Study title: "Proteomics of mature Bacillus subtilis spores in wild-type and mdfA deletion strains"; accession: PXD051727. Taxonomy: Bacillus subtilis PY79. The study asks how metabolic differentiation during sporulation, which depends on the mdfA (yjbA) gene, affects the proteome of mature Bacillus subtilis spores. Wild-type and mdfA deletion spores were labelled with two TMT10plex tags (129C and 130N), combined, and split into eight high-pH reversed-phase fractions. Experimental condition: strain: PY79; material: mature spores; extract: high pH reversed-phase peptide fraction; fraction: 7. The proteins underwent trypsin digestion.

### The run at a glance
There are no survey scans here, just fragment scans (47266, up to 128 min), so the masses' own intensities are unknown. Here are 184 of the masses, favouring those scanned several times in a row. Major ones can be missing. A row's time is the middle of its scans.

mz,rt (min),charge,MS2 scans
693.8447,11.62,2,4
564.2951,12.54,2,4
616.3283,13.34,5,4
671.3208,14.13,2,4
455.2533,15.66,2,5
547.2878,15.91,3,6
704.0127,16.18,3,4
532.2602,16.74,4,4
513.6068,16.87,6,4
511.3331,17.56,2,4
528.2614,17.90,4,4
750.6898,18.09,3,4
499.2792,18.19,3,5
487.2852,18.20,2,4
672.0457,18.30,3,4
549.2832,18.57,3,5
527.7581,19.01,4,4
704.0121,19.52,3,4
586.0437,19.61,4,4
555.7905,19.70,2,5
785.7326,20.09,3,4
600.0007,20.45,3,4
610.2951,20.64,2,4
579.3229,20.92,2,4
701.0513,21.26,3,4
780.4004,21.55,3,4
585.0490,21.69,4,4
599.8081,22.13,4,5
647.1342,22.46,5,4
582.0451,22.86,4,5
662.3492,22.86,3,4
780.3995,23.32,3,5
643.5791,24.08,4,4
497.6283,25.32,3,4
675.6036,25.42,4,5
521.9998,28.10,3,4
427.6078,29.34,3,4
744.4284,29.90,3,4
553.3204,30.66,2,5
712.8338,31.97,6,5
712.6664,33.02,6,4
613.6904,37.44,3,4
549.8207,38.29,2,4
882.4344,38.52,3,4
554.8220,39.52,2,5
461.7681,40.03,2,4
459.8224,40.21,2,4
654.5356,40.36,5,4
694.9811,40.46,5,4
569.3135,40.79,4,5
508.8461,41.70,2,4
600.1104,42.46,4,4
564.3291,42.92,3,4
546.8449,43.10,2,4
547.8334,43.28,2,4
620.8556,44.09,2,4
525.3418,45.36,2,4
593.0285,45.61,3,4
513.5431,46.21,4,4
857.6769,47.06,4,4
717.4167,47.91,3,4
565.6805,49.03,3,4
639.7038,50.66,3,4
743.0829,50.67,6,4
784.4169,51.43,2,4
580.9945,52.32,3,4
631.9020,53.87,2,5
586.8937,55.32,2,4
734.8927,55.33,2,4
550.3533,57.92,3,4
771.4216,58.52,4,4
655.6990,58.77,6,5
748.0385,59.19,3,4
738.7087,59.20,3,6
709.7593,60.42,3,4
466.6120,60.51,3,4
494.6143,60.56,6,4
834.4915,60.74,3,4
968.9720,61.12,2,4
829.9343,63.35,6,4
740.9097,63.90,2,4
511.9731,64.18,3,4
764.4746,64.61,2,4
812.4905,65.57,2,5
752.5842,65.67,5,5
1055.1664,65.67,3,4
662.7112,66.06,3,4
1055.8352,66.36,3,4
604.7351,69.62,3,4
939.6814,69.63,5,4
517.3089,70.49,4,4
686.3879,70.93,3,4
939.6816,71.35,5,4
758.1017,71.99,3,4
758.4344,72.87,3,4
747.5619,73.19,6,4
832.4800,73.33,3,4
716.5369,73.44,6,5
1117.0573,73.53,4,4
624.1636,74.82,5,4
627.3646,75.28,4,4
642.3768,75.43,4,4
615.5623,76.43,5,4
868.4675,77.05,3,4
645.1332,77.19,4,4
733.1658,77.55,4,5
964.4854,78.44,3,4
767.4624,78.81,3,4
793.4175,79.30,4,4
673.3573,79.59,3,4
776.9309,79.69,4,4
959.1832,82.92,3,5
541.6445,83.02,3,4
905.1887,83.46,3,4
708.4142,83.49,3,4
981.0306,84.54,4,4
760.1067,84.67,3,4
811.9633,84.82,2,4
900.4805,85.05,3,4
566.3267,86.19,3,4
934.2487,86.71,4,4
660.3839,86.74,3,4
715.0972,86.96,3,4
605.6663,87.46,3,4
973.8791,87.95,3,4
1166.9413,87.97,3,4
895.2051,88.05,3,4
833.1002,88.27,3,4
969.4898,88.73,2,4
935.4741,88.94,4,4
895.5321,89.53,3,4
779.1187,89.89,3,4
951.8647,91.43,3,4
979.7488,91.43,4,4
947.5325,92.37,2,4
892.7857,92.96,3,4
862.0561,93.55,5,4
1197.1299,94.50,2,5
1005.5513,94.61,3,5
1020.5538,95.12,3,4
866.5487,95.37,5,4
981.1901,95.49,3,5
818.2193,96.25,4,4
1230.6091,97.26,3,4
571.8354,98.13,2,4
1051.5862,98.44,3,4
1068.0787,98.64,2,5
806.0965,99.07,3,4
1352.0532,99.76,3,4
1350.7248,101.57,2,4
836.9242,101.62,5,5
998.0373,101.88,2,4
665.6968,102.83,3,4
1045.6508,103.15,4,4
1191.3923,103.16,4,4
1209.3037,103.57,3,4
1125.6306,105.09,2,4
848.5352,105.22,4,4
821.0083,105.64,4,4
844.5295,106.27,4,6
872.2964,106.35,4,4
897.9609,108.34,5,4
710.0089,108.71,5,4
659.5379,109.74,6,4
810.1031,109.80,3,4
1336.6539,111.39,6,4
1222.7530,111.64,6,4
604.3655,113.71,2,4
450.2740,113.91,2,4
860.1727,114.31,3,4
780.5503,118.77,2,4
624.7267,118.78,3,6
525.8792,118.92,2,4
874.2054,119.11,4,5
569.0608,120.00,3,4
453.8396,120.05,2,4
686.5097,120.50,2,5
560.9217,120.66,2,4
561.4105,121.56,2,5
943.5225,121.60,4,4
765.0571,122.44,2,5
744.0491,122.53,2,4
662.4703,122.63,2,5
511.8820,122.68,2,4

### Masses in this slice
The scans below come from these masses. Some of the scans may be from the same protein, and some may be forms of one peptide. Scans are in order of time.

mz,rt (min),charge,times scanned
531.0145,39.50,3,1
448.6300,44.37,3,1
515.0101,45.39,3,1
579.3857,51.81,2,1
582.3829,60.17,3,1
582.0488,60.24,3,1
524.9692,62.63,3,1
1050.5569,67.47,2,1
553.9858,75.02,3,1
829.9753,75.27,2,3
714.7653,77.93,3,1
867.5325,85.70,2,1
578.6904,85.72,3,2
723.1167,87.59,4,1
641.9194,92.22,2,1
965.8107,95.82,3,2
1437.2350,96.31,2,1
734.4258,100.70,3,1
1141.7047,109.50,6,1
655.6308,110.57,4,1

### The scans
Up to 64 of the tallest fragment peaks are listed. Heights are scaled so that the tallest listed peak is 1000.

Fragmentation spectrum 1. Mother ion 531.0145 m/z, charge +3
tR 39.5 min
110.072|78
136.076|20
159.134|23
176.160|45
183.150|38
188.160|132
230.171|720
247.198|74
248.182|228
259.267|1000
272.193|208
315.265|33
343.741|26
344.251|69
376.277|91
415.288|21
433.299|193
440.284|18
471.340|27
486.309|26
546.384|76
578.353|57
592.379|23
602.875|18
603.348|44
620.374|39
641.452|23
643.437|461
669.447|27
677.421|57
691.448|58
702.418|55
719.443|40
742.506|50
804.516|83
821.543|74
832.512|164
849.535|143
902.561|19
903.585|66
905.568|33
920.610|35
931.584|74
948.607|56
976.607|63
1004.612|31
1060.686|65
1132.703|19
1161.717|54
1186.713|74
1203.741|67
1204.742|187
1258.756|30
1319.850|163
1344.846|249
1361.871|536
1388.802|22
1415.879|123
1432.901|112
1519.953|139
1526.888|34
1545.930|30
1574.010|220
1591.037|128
Ion assignments: 230.171 -> intact tag, 376.277 -> y1, 415.288 -> y2-H2O, 433.299 -> y2, 546.384 -> y3, 643.437 -> y4, 920.610 -> a4, 948.607 -> b4, 1591.037 -> parent
Putative peptide: [TMT6plex]-TK[TMT6plex]M[Oxidation]IPLGK[TMT6plex]
Match confidence: uncertain
Alternative assignments: none in contention
Protein: Phage portal protein (B4122_3716, A0AAP1DYN8), if the peptide is right

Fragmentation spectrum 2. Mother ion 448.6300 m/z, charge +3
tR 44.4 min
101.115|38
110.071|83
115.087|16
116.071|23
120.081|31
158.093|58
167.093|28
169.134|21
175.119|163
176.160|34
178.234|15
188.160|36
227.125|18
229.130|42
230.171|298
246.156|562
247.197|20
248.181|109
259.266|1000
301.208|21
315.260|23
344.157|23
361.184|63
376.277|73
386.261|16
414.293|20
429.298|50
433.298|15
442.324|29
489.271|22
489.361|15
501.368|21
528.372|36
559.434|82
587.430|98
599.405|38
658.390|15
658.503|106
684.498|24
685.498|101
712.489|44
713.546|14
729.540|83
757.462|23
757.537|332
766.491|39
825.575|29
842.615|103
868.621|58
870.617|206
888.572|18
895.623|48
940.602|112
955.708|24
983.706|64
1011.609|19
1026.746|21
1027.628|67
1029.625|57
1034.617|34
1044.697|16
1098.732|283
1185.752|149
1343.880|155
Ion assignments: 158.093 -> y1-NH3, 175.119 -> y1, 229.130 -> y2-NH3, 230.171 -> intact tag, 246.156 -> y2, 559.434 -> a1, 587.430 -> b1, 729.540 -> a3, 757.462 -> y7, 757.537 -> b3, 1098.732 -> b6, 1343.880 -> parent
Putative peptide: [TMT6plex]-K[TMT6plex]GIEVLAR
Match confidence: outside chance
Alternative assignments: none in contention
Protein: Spore germination protein KB (gerKB, P49940), if the peptide is right

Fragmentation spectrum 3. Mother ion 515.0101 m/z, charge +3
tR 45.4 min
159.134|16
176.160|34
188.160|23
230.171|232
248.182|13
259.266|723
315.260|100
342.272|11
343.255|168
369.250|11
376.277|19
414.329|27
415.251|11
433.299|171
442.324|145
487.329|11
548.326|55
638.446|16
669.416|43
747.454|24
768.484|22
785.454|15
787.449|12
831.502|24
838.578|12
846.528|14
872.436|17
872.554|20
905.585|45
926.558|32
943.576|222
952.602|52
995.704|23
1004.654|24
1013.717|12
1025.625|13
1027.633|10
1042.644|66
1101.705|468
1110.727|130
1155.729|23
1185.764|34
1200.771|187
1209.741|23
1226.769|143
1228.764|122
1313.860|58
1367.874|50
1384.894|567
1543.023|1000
Ion assignments: 230.171 -> intact tag, 315.260 -> a1, 343.255 -> b1, 376.277 -> y1, 414.329 -> a2, 433.299 -> y2, 442.324 -> b2, 548.326 -> y3, 638.446 -> b4, 669.416 -> int PVK[TMT6plex]D, 905.585 -> y4, 995.704 -> b5, 1004.654 -> y5, 1101.705 -> y6, 1110.727 -> b6, 1200.771 -> y7, 1543.023 -> parent
Putative peptide: [TMT6plex]-IVPVK[TMT6plex]DGK[TMT6plex]
Match confidence: secure
Alternative assignments: none in contention
Protein: Putative lipoprotein YerB (yerB, O34968)

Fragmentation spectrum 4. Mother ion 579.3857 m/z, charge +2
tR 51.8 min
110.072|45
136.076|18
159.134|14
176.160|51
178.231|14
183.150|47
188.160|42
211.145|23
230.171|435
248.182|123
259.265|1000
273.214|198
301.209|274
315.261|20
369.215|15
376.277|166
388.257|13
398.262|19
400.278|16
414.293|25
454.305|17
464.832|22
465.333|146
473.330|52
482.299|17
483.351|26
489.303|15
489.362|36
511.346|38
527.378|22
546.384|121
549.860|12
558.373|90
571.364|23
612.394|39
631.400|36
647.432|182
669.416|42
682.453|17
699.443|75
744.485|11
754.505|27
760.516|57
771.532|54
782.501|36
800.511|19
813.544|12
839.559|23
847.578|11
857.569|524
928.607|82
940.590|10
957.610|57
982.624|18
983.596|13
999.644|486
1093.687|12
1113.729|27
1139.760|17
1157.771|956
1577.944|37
Ion assignments: 230.171 -> intact tag, 273.214 -> a1, 301.209 -> b1, 369.215 -> int PLTG, 376.277 -> y1, 398.262 -> b2, 482.299 -> int PLTGL, 483.351 -> a3, 489.362 -> y2, 511.346 -> b3, 546.384 -> y3, 612.394 -> b4, 647.432 -> y4, 669.416 -> b5, 754.505 -> a6, 760.516 -> y5, 782.501 -> b6, 839.559 -> y6-H2O, 857.569 -> y6, 1157.771 -> parent
Putative peptide: [TMT6plex]-APLTGLK[TMT6plex]
Match confidence: secure
Alternative assignments: none in contention
Protein: Putative lipoprotein YerB (yerB, O34968)

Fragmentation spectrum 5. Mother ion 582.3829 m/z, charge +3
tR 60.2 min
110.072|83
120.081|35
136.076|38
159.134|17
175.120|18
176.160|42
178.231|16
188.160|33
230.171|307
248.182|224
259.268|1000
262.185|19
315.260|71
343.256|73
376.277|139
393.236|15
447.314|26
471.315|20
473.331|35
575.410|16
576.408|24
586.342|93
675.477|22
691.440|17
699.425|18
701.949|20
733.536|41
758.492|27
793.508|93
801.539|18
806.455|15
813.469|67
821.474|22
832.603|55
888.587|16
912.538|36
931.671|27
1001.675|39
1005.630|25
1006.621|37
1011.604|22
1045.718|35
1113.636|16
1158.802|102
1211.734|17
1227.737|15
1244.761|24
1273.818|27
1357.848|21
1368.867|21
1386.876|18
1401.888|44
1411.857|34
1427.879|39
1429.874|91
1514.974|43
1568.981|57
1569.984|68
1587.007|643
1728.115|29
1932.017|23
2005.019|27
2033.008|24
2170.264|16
Ion assignments: 230.171 -> intact tag, 315.260 -> a1, 343.256 -> b1, 376.277 -> y1, 471.315 -> b2, 586.342 -> b3, 699.425 -> b4, 733.536 -> y2, 813.469 -> b5, 832.603 -> y3, 912.538 -> b6, 931.671 -> y4, 1011.604 -> b7, 1045.718 -> y5, 1158.802 -> y6, 1273.818 -> y7, 1368.867 -> b8, 1401.888 -> y8
Putative peptide: [TMT6plex]-LQDLNVVK[TMT6plex]K[TMT6plex] at M+1
Match confidence: secure
Alternative assignments: none in contention
Protein: HTH-type transcriptional repressor GbsR (gbsR, P71015)

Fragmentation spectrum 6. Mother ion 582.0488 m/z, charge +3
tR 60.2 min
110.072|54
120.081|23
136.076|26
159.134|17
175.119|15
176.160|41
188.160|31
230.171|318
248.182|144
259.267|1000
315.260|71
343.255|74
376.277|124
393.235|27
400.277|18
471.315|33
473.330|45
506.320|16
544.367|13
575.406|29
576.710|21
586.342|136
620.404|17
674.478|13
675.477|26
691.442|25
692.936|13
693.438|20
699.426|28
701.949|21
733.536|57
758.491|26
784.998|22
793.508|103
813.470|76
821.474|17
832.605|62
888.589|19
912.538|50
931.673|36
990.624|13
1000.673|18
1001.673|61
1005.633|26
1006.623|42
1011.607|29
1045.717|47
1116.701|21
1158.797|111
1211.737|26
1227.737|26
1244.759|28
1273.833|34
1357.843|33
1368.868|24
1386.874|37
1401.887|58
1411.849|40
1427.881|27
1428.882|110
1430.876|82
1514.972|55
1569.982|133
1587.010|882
Ion assignments: 230.171 -> intact tag, 315.260 -> a1, 343.255 -> b1, 376.277 -> y1, 471.315 -> b2, 586.342 -> b3, 692.936 -> y8-NH3^2+, 693.438 -> y8-NH3^2+ iso1, 699.426 -> b4, 733.536 -> y2, 813.470 -> b5, 832.605 -> y3, 912.538 -> b6, 931.673 -> y4, 1011.607 -> b7, 1045.717 -> y5, 1158.797 -> y6, 1273.833 -> y7, 1368.868 -> b8, 1401.887 -> y8
Putative peptide: [TMT6plex]-LQDLNVVK[TMT6plex]K[TMT6plex]
Match confidence: secure
Alternative assignments: none in contention
Protein: HTH-type transcriptional repressor GbsR (gbsR, P71015)

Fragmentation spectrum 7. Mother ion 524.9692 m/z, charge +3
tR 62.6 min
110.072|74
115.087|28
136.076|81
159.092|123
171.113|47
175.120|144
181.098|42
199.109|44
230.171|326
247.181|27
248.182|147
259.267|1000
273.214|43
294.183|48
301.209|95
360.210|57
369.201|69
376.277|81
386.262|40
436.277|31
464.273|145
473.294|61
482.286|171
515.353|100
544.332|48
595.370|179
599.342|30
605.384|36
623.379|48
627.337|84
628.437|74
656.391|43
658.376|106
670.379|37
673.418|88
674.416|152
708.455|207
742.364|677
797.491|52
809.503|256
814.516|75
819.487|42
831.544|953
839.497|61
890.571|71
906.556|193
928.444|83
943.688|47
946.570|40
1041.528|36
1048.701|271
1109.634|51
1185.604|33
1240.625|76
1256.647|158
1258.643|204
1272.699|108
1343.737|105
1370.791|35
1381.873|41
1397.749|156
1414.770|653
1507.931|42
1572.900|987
Ion assignments: 136.076 -> imm(Y), 159.092 -> imm(W), 175.120 -> y1, 230.171 -> intact tag, 273.214 -> a1, 301.209 -> b1, 436.277 -> a2, 464.273 -> b2, 515.353 -> y2-NH3, 599.342 -> a3, 627.337 -> b3, 628.437 -> y3-NH3, 742.364 -> b4, 814.516 -> y4-NH3, 831.544 -> y4, 928.444 -> b5, 946.570 -> y5, 1041.528 -> b6, 1109.634 -> y6, 1272.699 -> y7, 1572.900 -> parent
Putative peptide: [TMT6plex]-AYYDWLK[TMT6plex]R
Match confidence: secure
Alternative assignments: none in contention
Protein: HTH-type transcriptional repressor GbsR (gbsR, P71015)

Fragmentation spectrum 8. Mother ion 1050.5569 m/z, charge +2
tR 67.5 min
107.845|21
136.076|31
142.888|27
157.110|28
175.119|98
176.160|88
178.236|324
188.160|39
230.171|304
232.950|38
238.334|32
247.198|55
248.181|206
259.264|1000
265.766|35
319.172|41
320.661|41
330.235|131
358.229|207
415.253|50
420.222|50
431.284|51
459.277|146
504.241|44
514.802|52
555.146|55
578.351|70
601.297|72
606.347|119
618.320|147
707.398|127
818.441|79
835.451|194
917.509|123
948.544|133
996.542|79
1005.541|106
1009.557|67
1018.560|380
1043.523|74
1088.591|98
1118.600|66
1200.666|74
Ion assignments: 157.110 -> y1-H2O, 175.119 -> y1, 230.171 -> intact tag, 319.172 -> y3, 330.235 -> a1, 358.229 -> b1, 420.222 -> y4, 431.284 -> a2, 459.277 -> b2, 504.241 -> y5-NH3, 578.351 -> a3, 601.297 -> y6-NH3, 606.347 -> b3, 618.320 -> y6, 707.398 -> b4, 818.441 -> y8, 835.451 -> b5, 917.509 -> y9, 948.544 -> b6, 1200.666 -> y12-CH4SO
Putative peptide: [TMT6plex]-QTFTQLM[Oxidation]SVSLPTTGSR at M+1
Match confidence: secure
Alternative assignments: none in contention
Protein: Stage V sporulation protein B (spoVB, Q00758)

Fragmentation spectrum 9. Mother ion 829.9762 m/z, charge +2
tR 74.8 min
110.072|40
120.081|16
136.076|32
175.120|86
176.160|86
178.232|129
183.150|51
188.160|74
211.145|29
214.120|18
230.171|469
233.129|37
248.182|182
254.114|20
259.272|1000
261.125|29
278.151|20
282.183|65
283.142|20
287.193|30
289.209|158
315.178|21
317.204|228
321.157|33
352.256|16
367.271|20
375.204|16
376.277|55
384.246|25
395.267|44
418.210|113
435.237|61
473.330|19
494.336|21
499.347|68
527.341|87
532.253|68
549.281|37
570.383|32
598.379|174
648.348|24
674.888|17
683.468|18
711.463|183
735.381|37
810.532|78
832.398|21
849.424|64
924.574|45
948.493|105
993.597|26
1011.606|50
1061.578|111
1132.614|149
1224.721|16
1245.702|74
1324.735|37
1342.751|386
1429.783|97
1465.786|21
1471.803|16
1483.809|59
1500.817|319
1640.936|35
Ion assignments: 136.076 -> imm(Y), 175.120 -> y1, 183.150 -> int PI-CO, 211.145 -> int PI, 214.120 -> int VN, 230.171 -> intact tag, 233.129 -> int PY-CO, 261.125 -> int PY, 282.183 -> int PIA, 289.209 -> a1, 317.204 -> b1, 321.157 -> y2-NH3, 395.267 -> int PIAL, 418.210 -> y3-NH3, 435.237 -> y3, 494.336 -> int PIALV, 499.347 -> a3, 527.341 -> b3, 532.253 -> y4-NH3, 549.281 -> y4, 570.383 -> a4, 598.379 -> b4, 648.348 -> y5, 683.468 -> a5, 711.463 -> b5, 735.381 -> y6, 810.532 -> b6, 832.398 -> y7-NH3, 849.424 -> y7, 924.574 -> b7, 948.493 -> y8, 993.597 -> b8-H2O, 1011.606 -> b8, 1061.578 -> y9, 1132.614 -> y10, 1224.721 -> b10, 1245.702 -> y11, 1324.735 -> y12-H2O, 1342.751 -> y12
Putative peptide: [TMT6plex]-SPIALVNSVNPYR
Match confidence: secure
Alternative assignments: none in contention
Protein: Threonine synthase (thrC, P04990)

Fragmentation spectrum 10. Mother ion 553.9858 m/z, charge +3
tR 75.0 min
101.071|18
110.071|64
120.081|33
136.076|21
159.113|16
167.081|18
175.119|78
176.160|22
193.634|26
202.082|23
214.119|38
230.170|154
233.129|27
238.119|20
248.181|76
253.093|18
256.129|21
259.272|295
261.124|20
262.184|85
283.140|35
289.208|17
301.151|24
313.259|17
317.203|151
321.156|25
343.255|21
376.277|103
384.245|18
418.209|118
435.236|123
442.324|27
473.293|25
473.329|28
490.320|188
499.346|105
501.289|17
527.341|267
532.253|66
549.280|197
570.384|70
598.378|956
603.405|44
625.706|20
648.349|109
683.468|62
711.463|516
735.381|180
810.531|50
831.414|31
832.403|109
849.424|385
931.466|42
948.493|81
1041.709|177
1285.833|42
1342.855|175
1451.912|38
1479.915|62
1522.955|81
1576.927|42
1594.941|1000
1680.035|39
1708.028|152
Ion assignments: 136.076 -> imm(Y), 175.119 -> y1, 202.082 -> int NS, 214.119 -> int VN, 230.170 -> intact tag, 233.129 -> int PY-CO, 261.124 -> int PY, 283.140 -> int VNS-H2O, 289.208 -> a1, 301.151 -> int VNS, 317.203 -> b1, 321.156 -> y2-NH3, 418.209 -> y3-NH3, 435.236 -> y3, 499.346 -> a3, 527.341 -> b3, 532.253 -> y4-NH3, 549.280 -> y4, 570.384 -> a4, 598.378 -> b4, 648.349 -> y5, 683.468 -> a5, 711.463 -> b5, 735.381 -> y6, 810.531 -> b6, 831.414 -> y7-H2O, 832.403 -> y7-NH3, 849.424 -> y7, 931.466 -> y8-NH3, 948.493 -> y8
Putative peptide: [TMT6plex]-SPIALVNSVNPYR at M+1
Match confidence: secure
Alternative assignments: none in contention
Protein: Threonine synthase (thrC, P04990)

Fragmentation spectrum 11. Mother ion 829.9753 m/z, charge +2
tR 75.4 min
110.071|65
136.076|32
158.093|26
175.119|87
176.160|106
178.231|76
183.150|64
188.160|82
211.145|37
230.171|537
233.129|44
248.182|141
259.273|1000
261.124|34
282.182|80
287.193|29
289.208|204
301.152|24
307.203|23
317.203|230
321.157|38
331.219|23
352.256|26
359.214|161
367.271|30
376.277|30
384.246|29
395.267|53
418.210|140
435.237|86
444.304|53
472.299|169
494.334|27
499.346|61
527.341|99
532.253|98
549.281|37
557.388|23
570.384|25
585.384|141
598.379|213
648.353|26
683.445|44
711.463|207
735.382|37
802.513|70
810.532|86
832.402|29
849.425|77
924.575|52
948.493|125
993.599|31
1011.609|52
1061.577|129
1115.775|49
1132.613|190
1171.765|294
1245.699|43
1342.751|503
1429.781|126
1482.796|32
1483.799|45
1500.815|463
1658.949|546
The same precursor as scan 9. Shared peaks include scan 9's y5, y6, y7, y8, y9, y10, y11 and y12.
Ion assignments: 136.076 -> imm(Y), 158.093 -> y1-NH3, 175.119 -> y1, 230.171 -> intact tag, 282.182 -> int PIA, 289.208 -> a1, 301.152 -> int VNS, 317.203 -> b1, 321.157 -> y2-NH3, 395.267 -> int PIAL, 418.210 -> y3-NH3, 435.237 -> y3, 494.334 -> int PIALV, 499.346 -> a3, 527.341 -> b3, 532.253 -> y4-NH3, 549.281 -> y4, 570.384 -> a4, 598.379 -> b4, 648.353 -> y5, 711.463 -> b5, 735.382 -> y6, 810.532 -> b6, 832.402 -> y7-NH3, 849.425 -> y7, 924.575 -> b7, 948.493 -> y8, 993.599 -> b8-H2O, 1011.609 -> b8, 1061.577 -> y9, 1132.613 -> y10, 1245.699 -> y11, 1342.751 -> y12, 1658.949 -> parent
Putative peptide: [TMT6plex]-SPIALVNSVNPYR
Match confidence: secure
Alternative assignments: none in contention
Protein: Threonine synthase (thrC, P04990)

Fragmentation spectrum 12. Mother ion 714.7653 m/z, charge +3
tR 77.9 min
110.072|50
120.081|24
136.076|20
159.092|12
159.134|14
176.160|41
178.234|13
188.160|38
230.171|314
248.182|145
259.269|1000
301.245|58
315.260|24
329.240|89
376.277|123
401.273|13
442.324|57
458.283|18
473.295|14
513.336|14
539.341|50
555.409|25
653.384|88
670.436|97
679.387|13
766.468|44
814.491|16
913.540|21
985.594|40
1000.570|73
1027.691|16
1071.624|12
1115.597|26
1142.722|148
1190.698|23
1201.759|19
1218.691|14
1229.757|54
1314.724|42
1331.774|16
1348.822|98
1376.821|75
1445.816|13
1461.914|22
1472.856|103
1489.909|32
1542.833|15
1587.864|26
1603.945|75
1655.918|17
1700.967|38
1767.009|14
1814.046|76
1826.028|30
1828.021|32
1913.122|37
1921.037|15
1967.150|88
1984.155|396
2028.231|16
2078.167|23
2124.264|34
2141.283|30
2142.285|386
Ion assignments: 120.081 -> imm(F), 136.076 -> imm(Y), 230.171 -> intact tag, 301.245 -> a1, 329.240 -> b1, 376.277 -> y1, 442.324 -> b2, 539.341 -> y2, 555.409 -> b3, 653.384 -> y3, 670.436 -> b4, 766.468 -> y4, 913.540 -> y5, 1000.570 -> y6, 1027.691 -> b5, 1115.597 -> y7, 1142.722 -> b6, 1201.759 -> a7, 1229.757 -> b7, 1348.822 -> a8, 1376.821 -> b8, 1461.914 -> a9, 1472.856 -> y8, 1489.909 -> b9, 1603.945 -> b10, 1700.967 -> y10, 1767.009 -> b11, 1814.046 -> y11, 2142.285 -> parent
Putative peptide: [TMT6plex]-VLLDK[TMT6plex]DSFINYK[TMT6plex]
Match confidence: secure
Alternative assignments: none in contention
Protein: Aminoglycoside 6-adenylyltransferase (aadK, P17585)

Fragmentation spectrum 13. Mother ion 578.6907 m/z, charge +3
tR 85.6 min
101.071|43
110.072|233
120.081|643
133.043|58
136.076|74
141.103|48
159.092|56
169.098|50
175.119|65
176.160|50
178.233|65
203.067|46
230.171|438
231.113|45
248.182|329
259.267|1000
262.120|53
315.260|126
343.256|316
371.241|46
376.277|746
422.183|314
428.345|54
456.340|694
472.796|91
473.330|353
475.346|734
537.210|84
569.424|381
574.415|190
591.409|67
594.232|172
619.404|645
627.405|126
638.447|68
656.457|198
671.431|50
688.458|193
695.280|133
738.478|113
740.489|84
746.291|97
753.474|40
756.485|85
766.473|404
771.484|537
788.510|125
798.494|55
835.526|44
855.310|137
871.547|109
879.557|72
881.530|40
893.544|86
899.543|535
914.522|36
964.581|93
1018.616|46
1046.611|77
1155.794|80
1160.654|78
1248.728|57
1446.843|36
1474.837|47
Ion assignments: 101.071 -> imm(Q), 120.081 -> imm(F), 203.067 -> int SD, 230.171 -> intact tag, 262.120 -> int FN, 315.260 -> a1, 343.256 -> b1, 376.277 -> y1, 428.345 -> a2, 456.340 -> b2, 475.346 -> y2, 569.424 -> b3, 574.415 -> y3, 638.447 -> b4-H2O, 656.457 -> b4, 671.431 -> y4-NH3, 688.458 -> y4, 753.474 -> b5-H2O, 771.484 -> b5, 835.526 -> y5, 871.547 -> a6, 881.530 -> b6-H2O, 899.543 -> b6, 1018.616 -> a7, 1046.611 -> b7, 1160.654 -> b8
Putative peptide: [TMT6plex]-LLLSDQFNVVK[TMT6plex]
Match confidence: secure
Alternative assignments: none in contention
Protein: Cortical fragment-lytic enzyme (sleL, P37531)

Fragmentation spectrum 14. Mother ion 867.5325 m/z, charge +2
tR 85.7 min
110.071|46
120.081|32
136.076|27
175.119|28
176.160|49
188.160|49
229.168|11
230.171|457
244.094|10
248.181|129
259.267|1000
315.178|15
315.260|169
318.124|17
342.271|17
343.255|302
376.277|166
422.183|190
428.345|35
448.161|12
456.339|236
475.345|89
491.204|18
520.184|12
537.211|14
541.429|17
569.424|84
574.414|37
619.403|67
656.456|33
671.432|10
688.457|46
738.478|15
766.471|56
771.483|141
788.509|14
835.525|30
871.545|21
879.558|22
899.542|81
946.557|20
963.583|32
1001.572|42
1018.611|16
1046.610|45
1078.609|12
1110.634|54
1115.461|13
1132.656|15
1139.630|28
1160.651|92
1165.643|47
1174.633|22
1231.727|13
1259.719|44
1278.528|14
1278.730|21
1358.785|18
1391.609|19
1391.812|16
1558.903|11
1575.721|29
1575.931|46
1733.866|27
The same neutral mass as scan 13, in a different charge state and at about the same time. The peaks in common include scan 13's b6, b7, b8, y1, y2, y3, y4 and y5.
Ion assignments: 120.081 -> imm(F), 230.171 -> intact tag, 244.094 -> int DQ, 315.260 -> a1, 343.255 -> b1, 376.277 -> y1, 428.345 -> a2, 456.339 -> b2, 475.345 -> y2, 541.429 -> a3, 569.424 -> b3, 574.414 -> y3, 656.456 -> b4, 671.432 -> y4-NH3, 688.457 -> y4, 771.483 -> b5, 835.525 -> y5, 871.545 -> a6, 899.542 -> b6, 946.557 -> y6-NH3, 963.583 -> y6, 1018.611 -> a7, 1046.610 -> b7, 1078.609 -> y7, 1132.656 -> a8, 1160.651 -> b8, 1165.643 -> y8, 1231.727 -> a9, 1259.719 -> b9, 1278.730 -> y9, 1358.785 -> b10, 1391.812 -> y10
Putative peptide: [TMT6plex]-LLLSDQFNVVK[TMT6plex]
Match confidence: secure
Alternative assignments: none in contention
Protein: Cortical fragment-lytic enzyme (sleL, P37531)

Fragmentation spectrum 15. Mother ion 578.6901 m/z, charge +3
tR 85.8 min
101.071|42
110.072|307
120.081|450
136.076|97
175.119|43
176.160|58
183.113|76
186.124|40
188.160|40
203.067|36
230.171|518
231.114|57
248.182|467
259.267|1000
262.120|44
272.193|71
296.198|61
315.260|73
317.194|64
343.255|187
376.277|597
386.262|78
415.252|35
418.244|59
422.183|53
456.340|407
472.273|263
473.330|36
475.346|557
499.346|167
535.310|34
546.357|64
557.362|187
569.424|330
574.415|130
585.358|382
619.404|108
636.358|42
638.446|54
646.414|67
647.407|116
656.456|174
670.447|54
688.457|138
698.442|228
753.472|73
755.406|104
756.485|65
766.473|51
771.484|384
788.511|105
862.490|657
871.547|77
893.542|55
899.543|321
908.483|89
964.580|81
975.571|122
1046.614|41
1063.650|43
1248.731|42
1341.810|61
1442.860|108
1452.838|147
The same precursor as scan 13 and at about the same time. Recurring here: that scan's b4, b5, b6, b7, y1, y2, y3 and y4.
Ion assignments: 101.071 -> imm(Q), 120.081 -> imm(F), 230.171 -> intact tag, 315.260 -> a1, 343.255 -> b1, 376.277 -> y1, 456.340 -> b2, 475.346 -> y2, 569.424 -> b3, 574.415 -> y3, 638.446 -> b4-H2O, 656.456 -> b4, 670.447 -> y4-H2O, 688.457 -> y4, 753.472 -> b5-H2O, 771.484 -> b5, 871.547 -> a6, 899.543 -> b6, 1046.614 -> b7
Putative peptide: [TMT6plex]-LLLSDQFNVVK[TMT6plex]
Match confidence: secure
Alternative assignments: none in contention
Protein: Cortical fragment-lytic enzyme (sleL, P37531)

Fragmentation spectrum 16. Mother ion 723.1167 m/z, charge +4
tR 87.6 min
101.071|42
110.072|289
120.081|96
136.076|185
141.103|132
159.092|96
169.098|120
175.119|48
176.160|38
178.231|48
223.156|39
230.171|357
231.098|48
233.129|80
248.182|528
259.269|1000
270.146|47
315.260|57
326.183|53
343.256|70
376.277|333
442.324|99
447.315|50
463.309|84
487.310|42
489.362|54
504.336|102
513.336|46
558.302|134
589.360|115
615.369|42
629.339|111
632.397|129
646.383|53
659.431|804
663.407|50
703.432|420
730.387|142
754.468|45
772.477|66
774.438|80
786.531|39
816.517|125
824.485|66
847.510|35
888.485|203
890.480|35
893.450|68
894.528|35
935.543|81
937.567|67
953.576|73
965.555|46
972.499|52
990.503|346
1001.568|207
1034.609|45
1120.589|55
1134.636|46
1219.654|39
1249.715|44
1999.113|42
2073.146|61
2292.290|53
Ion assignments: 101.071 -> imm(Q), 136.076 -> imm(Y), 159.092 -> imm(W), 175.119 -> y1, 230.171 -> intact tag, 270.146 -> int TPA, 315.260 -> a1, 326.183 -> y3-NH3, 343.256 -> b1, 442.324 -> b2, 558.302 -> y6, 589.360 -> b3, 629.339 -> y7, 646.383 -> b4, 730.387 -> y8, 774.438 -> b5, 824.485 -> b6-CH4SO, 888.485 -> b6, 893.450 -> y9, 937.567 -> b7-CH4SO, 972.499 -> y10-H2O, 990.503 -> y10, 1001.568 -> b7
Putative peptide: [TMT6plex]-IVM[Oxidation]GQNLYGYDWTLPYTAGGTPAR
Match confidence: secure
Alternative assignments: none in contention
Protein: Cortical fragment-lytic enzyme (sleL, P37531)

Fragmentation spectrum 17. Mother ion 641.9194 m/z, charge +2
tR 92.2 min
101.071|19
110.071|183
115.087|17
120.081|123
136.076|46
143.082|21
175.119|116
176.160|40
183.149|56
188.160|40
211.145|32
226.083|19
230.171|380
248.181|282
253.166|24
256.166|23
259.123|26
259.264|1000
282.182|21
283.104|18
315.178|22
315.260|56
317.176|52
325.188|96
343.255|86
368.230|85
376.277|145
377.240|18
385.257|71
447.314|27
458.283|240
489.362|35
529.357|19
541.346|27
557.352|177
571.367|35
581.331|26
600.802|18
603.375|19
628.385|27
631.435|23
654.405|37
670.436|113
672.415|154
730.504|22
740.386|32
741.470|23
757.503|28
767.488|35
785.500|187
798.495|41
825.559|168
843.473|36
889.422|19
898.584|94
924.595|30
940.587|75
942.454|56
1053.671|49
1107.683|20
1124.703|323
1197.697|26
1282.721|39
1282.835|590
Ion assignments: 175.119 -> y1, 230.171 -> intact tag, 315.260 -> a1, 343.255 -> b1, 368.230 -> y3-NH3, 385.257 -> y3, 458.283 -> b2, 571.367 -> b3, 654.405 -> b4-H2O, 672.415 -> b4, 757.503 -> a5, 767.488 -> b5-H2O, 785.500 -> b5, 825.559 -> y7, 898.584 -> b6, 940.587 -> y8, 1282.835 -> parent
Putative peptide: [TMT6plex]-LDLTLIPIR
Match confidence: secure
Alternative assignments: none in contention
Protein: Aminoglycoside 6-adenylyltransferase (aadK, P17585)

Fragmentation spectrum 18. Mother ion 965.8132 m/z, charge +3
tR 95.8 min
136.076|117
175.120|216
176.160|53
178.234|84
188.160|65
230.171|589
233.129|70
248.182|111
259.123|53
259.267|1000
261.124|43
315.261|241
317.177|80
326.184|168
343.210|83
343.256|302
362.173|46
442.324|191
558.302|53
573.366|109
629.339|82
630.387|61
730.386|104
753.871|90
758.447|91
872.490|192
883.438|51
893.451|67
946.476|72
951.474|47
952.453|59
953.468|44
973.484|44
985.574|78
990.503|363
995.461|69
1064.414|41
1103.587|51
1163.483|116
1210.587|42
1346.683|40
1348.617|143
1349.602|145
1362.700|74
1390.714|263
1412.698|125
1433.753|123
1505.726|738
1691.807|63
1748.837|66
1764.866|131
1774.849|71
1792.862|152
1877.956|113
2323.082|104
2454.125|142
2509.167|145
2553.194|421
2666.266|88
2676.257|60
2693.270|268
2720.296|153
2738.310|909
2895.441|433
Against scan 16, this peptide measures about 5.98 Da heavier. The peaks in common include that scan's b1, b2, y1, y6, y7, y8, y9 and y10.
Ion assignments: 136.076 -> imm(Y), 175.120 -> y1, 230.171 -> intact tag, 233.129 -> int PY-CO, 261.124 -> int PY, 315.261 -> a1, 326.184 -> y3-NH3, 343.210 -> y3, 343.256 -> b1, 362.173 -> int PYT, 442.324 -> b2, 558.302 -> y6, 573.366 -> b3, 629.339 -> y7, 630.387 -> b4, 730.386 -> y8, 758.447 -> b5, 872.490 -> b6, 893.451 -> y9, 973.484 -> y10-NH3, 985.574 -> b7, 990.503 -> y10, 1103.587 -> y11, 1390.714 -> y13, 1505.726 -> b11, 1691.807 -> b12, 1764.866 -> a13, 1774.849 -> b13-H2O, 1792.862 -> b13, 2323.082 -> y21, 2454.125 -> y22, 2895.441 -> parent
Putative peptide: [TMT6plex]-IVMGQNLYGYDWTLPYTAGGTPAR and a sodium ion in place of a proton (+21.982 Da), position not fixed by the fragments
Match confidence: probable
Alternative assignments: none in contention
Protein: Cortical fragment-lytic enzyme (sleL, P37531)

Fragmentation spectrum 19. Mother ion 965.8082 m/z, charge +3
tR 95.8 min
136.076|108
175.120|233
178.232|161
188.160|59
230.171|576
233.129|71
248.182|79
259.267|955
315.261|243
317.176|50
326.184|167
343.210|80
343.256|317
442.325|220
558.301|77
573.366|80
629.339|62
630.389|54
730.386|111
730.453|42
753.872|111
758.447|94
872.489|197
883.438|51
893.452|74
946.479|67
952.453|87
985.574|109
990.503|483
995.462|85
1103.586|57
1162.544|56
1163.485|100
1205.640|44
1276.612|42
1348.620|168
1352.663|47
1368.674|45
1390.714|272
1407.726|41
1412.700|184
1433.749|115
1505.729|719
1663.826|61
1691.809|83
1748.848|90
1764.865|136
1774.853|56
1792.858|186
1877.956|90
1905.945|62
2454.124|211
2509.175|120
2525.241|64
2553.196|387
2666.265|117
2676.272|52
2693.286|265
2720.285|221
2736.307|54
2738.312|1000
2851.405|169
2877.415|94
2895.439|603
Same precursor as scan 18 and at about the same time. Shared peaks include that scan's y6, y7, y8, y9, y10, y11, y13 and y22.
Ion assignments: 136.076 -> imm(Y), 175.120 -> y1, 230.171 -> intact tag, 315.261 -> a1, 326.184 -> y3-NH3, 343.210 -> y3, 343.256 -> b1, 442.325 -> b2, 558.301 -> y6, 573.366 -> b3, 629.339 -> y7, 630.389 -> b4, 730.386 -> y8, 730.453 -> a5, 758.447 -> b5, 872.489 -> b6, 893.452 -> y9, 985.574 -> b7, 990.503 -> y10, 1103.586 -> y11, 1390.714 -> y13, 1505.729 -> b11, 1663.826 -> a12, 1691.809 -> b12, 1764.865 -> a13, 1774.853 -> b13-H2O, 1792.858 -> b13, 1877.956 -> a14, 1905.945 -> b14, 2454.124 -> y22, 2895.439 -> parent
Putative peptide: [TMT6plex]-IVMGQNLYGYDWTLPYTAGGTPAR, carrying a sodium ion in place of a proton (+21.982 Da) at an undetermined site
Match confidence: probable
Alternative assignments: none in contention
Protein: Cortical fragment-lytic enzyme (sleL, P37531)

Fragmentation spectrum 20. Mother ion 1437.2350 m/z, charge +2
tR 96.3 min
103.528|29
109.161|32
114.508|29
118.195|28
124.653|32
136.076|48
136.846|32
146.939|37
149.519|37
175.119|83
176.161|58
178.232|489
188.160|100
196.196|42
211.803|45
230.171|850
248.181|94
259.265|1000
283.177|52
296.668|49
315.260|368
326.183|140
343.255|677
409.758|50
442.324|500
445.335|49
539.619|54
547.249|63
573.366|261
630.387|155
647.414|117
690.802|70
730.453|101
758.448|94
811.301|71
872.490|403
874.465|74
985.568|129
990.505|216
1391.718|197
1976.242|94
Compared with scan 16, the neutral mass is about 15.98 Da lighter. The peaks in common include scan 16's b1, b2, y1 and y10. Moved by the same mass: that scan's b3 to 573.366, b4 to 630.387, b5 to 758.448, b6 to 872.490, b7 to 985.568.
Ion assignments: 136.076 -> imm(Y), 175.119 -> y1, 230.171 -> intact tag, 315.260 -> a1, 326.183 -> y3-NH3, 343.255 -> b1, 442.324 -> b2, 573.366 -> b3, 630.387 -> b4, 730.453 -> a5, 758.448 -> b5, 872.490 -> b6, 985.568 -> b7, 990.505 -> y10
Putative peptide: [TMT6plex]-IVMGQNLYGYDWTLPYTAGGTPAR
Match confidence: probable
Alternative assignments: none in contention
Protein: Cortical fragment-lytic enzyme (sleL, P37531)

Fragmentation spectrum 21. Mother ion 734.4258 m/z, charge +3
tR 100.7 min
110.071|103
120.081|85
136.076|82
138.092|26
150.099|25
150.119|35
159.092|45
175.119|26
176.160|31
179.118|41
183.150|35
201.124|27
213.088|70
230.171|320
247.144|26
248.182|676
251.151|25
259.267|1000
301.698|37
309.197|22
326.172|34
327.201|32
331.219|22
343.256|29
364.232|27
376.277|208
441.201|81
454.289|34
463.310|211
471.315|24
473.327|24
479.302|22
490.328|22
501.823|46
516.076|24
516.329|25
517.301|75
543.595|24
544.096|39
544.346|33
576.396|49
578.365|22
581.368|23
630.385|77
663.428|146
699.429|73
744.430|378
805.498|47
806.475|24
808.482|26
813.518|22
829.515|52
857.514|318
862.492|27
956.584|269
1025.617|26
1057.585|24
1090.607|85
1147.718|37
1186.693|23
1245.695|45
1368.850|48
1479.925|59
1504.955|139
Ion assignments: 159.092 -> imm(W), 230.171 -> intact tag, 326.172 -> int PDL, 331.219 -> b1, 376.277 -> y1, 441.201 -> int PDLD, 463.310 -> y2, 517.301 -> b2, 576.396 -> y3, 630.385 -> b3, 663.428 -> y4, 744.430 -> b4, 805.498 -> y6, 829.515 -> a5, 857.514 -> b5, 956.584 -> b6, 1245.695 -> y10
Putative peptide: [TMT6plex]-TWINIVPDLDAASISK[TMT6plex]
Match confidence: secure
Alternative assignments: none in contention
Protein: Putative lipoprotein YerB (yerB, O34968)

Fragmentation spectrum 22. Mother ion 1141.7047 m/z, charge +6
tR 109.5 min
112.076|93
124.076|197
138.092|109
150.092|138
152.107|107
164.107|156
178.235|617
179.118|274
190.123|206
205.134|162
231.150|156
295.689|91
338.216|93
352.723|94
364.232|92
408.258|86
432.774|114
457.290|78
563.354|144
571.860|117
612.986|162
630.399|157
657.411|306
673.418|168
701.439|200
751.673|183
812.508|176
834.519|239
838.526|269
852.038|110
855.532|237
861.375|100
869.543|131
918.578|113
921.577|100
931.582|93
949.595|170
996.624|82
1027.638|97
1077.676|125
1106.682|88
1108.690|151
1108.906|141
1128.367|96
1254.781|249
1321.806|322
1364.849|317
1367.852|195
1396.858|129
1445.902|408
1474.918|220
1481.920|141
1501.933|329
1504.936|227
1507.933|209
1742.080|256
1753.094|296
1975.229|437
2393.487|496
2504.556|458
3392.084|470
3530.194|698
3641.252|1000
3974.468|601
Ion assignments: -
Putative peptide: unassigned

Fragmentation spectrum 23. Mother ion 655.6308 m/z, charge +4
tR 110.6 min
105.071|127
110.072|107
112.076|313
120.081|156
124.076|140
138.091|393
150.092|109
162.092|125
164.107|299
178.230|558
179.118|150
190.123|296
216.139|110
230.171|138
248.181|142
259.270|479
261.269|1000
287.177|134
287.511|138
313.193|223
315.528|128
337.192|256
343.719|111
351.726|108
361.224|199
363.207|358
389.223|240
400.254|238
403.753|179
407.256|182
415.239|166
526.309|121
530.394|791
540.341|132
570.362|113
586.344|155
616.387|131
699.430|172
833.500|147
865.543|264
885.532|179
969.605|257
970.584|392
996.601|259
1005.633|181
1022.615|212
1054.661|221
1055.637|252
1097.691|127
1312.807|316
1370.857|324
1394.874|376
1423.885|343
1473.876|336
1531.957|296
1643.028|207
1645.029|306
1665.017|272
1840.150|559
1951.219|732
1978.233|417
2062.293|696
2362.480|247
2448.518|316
Ion assignments: 110.072 -> imm(H), 120.081 -> imm(F), 230.171 -> intact tag, 586.344 -> b3, 699.430 -> b4, 1473.876 -> y12
Putative peptide: [TMT6plex]-NEILFAIDHLNEIVRPNLLR at M+1
Match confidence: outside chance
Alternative assignments: none in contention
Protein: Aminoglycoside 6-adenylyltransferase (aadK, P17585), if the peptide is right

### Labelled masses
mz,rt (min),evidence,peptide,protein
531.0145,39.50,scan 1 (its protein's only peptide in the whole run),[TMT6plex]-TK[TMT6plex]M[Oxidation]IPLGK[TMT6plex] (uncertain),"Phage portal protein (A0AAP1DYN8), if the peptide is right (rests on one peptide)"
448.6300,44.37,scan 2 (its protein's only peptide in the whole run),[TMT6plex]-K[TMT6plex]GIEVLAR (only a guess),"gerKB, if the peptide is right (rests on one peptide)"
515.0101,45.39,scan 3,[TMT6plex]-IVPVK[TMT6plex]DGK[TMT6plex],yerB
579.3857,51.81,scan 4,[TMT6plex]-APLTGLK[TMT6plex],yerB
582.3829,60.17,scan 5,[TMT6plex]-LQDLNVVK[TMT6plex]K[TMT6plex] at M+1,gbsR
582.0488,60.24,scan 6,[TMT6plex]-LQDLNVVK[TMT6plex]K[TMT6plex],gbsR
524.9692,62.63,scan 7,[TMT6plex]-AYYDWLK[TMT6plex]R,gbsR
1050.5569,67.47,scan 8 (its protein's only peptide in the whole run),[TMT6plex]-QTFTQLM[Oxidation]SVSLPTTGSR at M+1,spoVB (rests on one peptide)
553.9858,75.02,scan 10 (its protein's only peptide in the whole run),[TMT6plex]-SPIALVNSVNPYR at M+1,thrC (rests on one peptide)
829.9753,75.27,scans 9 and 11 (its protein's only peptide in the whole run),[TMT6plex]-SPIALVNSVNPYR,thrC (rests on one peptide)
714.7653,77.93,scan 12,[TMT6plex]-VLLDK[TMT6plex]DSFINYK[TMT6plex],aadK
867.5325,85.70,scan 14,[TMT6plex]-LLLSDQFNVVK[TMT6plex],sleL
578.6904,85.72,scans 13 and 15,[TMT6plex]-LLLSDQFNVVK[TMT6plex],sleL
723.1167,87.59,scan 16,[TMT6plex]-IVM[Oxidation]GQNLYGYDWTLPYTAGGTPAR,sleL
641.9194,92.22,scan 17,[TMT6plex]-LDLTLIPIR,aadK
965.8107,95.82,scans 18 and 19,"[TMT6plex]-IVMGQNLYGYDWTLPYTAGGTPAR and a sodium ion in place of a proton (+21.982 Da), position not fixed by the fragments",sleL
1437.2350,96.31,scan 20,[TMT6plex]-IVMGQNLYGYDWTLPYTAGGTPAR,sleL
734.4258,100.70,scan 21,[TMT6plex]-TWINIVPDLDAASISK[TMT6plex],yerB
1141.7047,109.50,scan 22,unassigned,-
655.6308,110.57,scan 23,[TMT6plex]-NEILFAIDHLNEIVRPNLLR at M+1 (only a guess),"aadK, if the peptide is right"

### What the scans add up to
- Scans 3, 4 and 21: 3 peptides of Putative lipoprotein YerB (yerB, O34968). These scans cover residues 35-41, 296-303 and 312-327 of its 331 residues.
- Scans 5, 6 and 7: 2 peptides of HTH-type transcriptional repressor GbsR (gbsR, P71015). These scans cover residues 70-78 and 154-161 of its 180 residues.
- Scans 12 and 17: 2 peptides of Aminoglycoside 6-adenylyltransferase (aadK, P17585). These scans cover residues 100-108 and 123-134 of its 284 residues. Scan 23 may belong here too.
- Scans 13, 14, 15, 16, 18, 19 and 20: 2 peptides of Cortical fragment-lytic enzyme (sleL, P37531). These scans cover residues 316-339 and 417-427 of its 431 residues.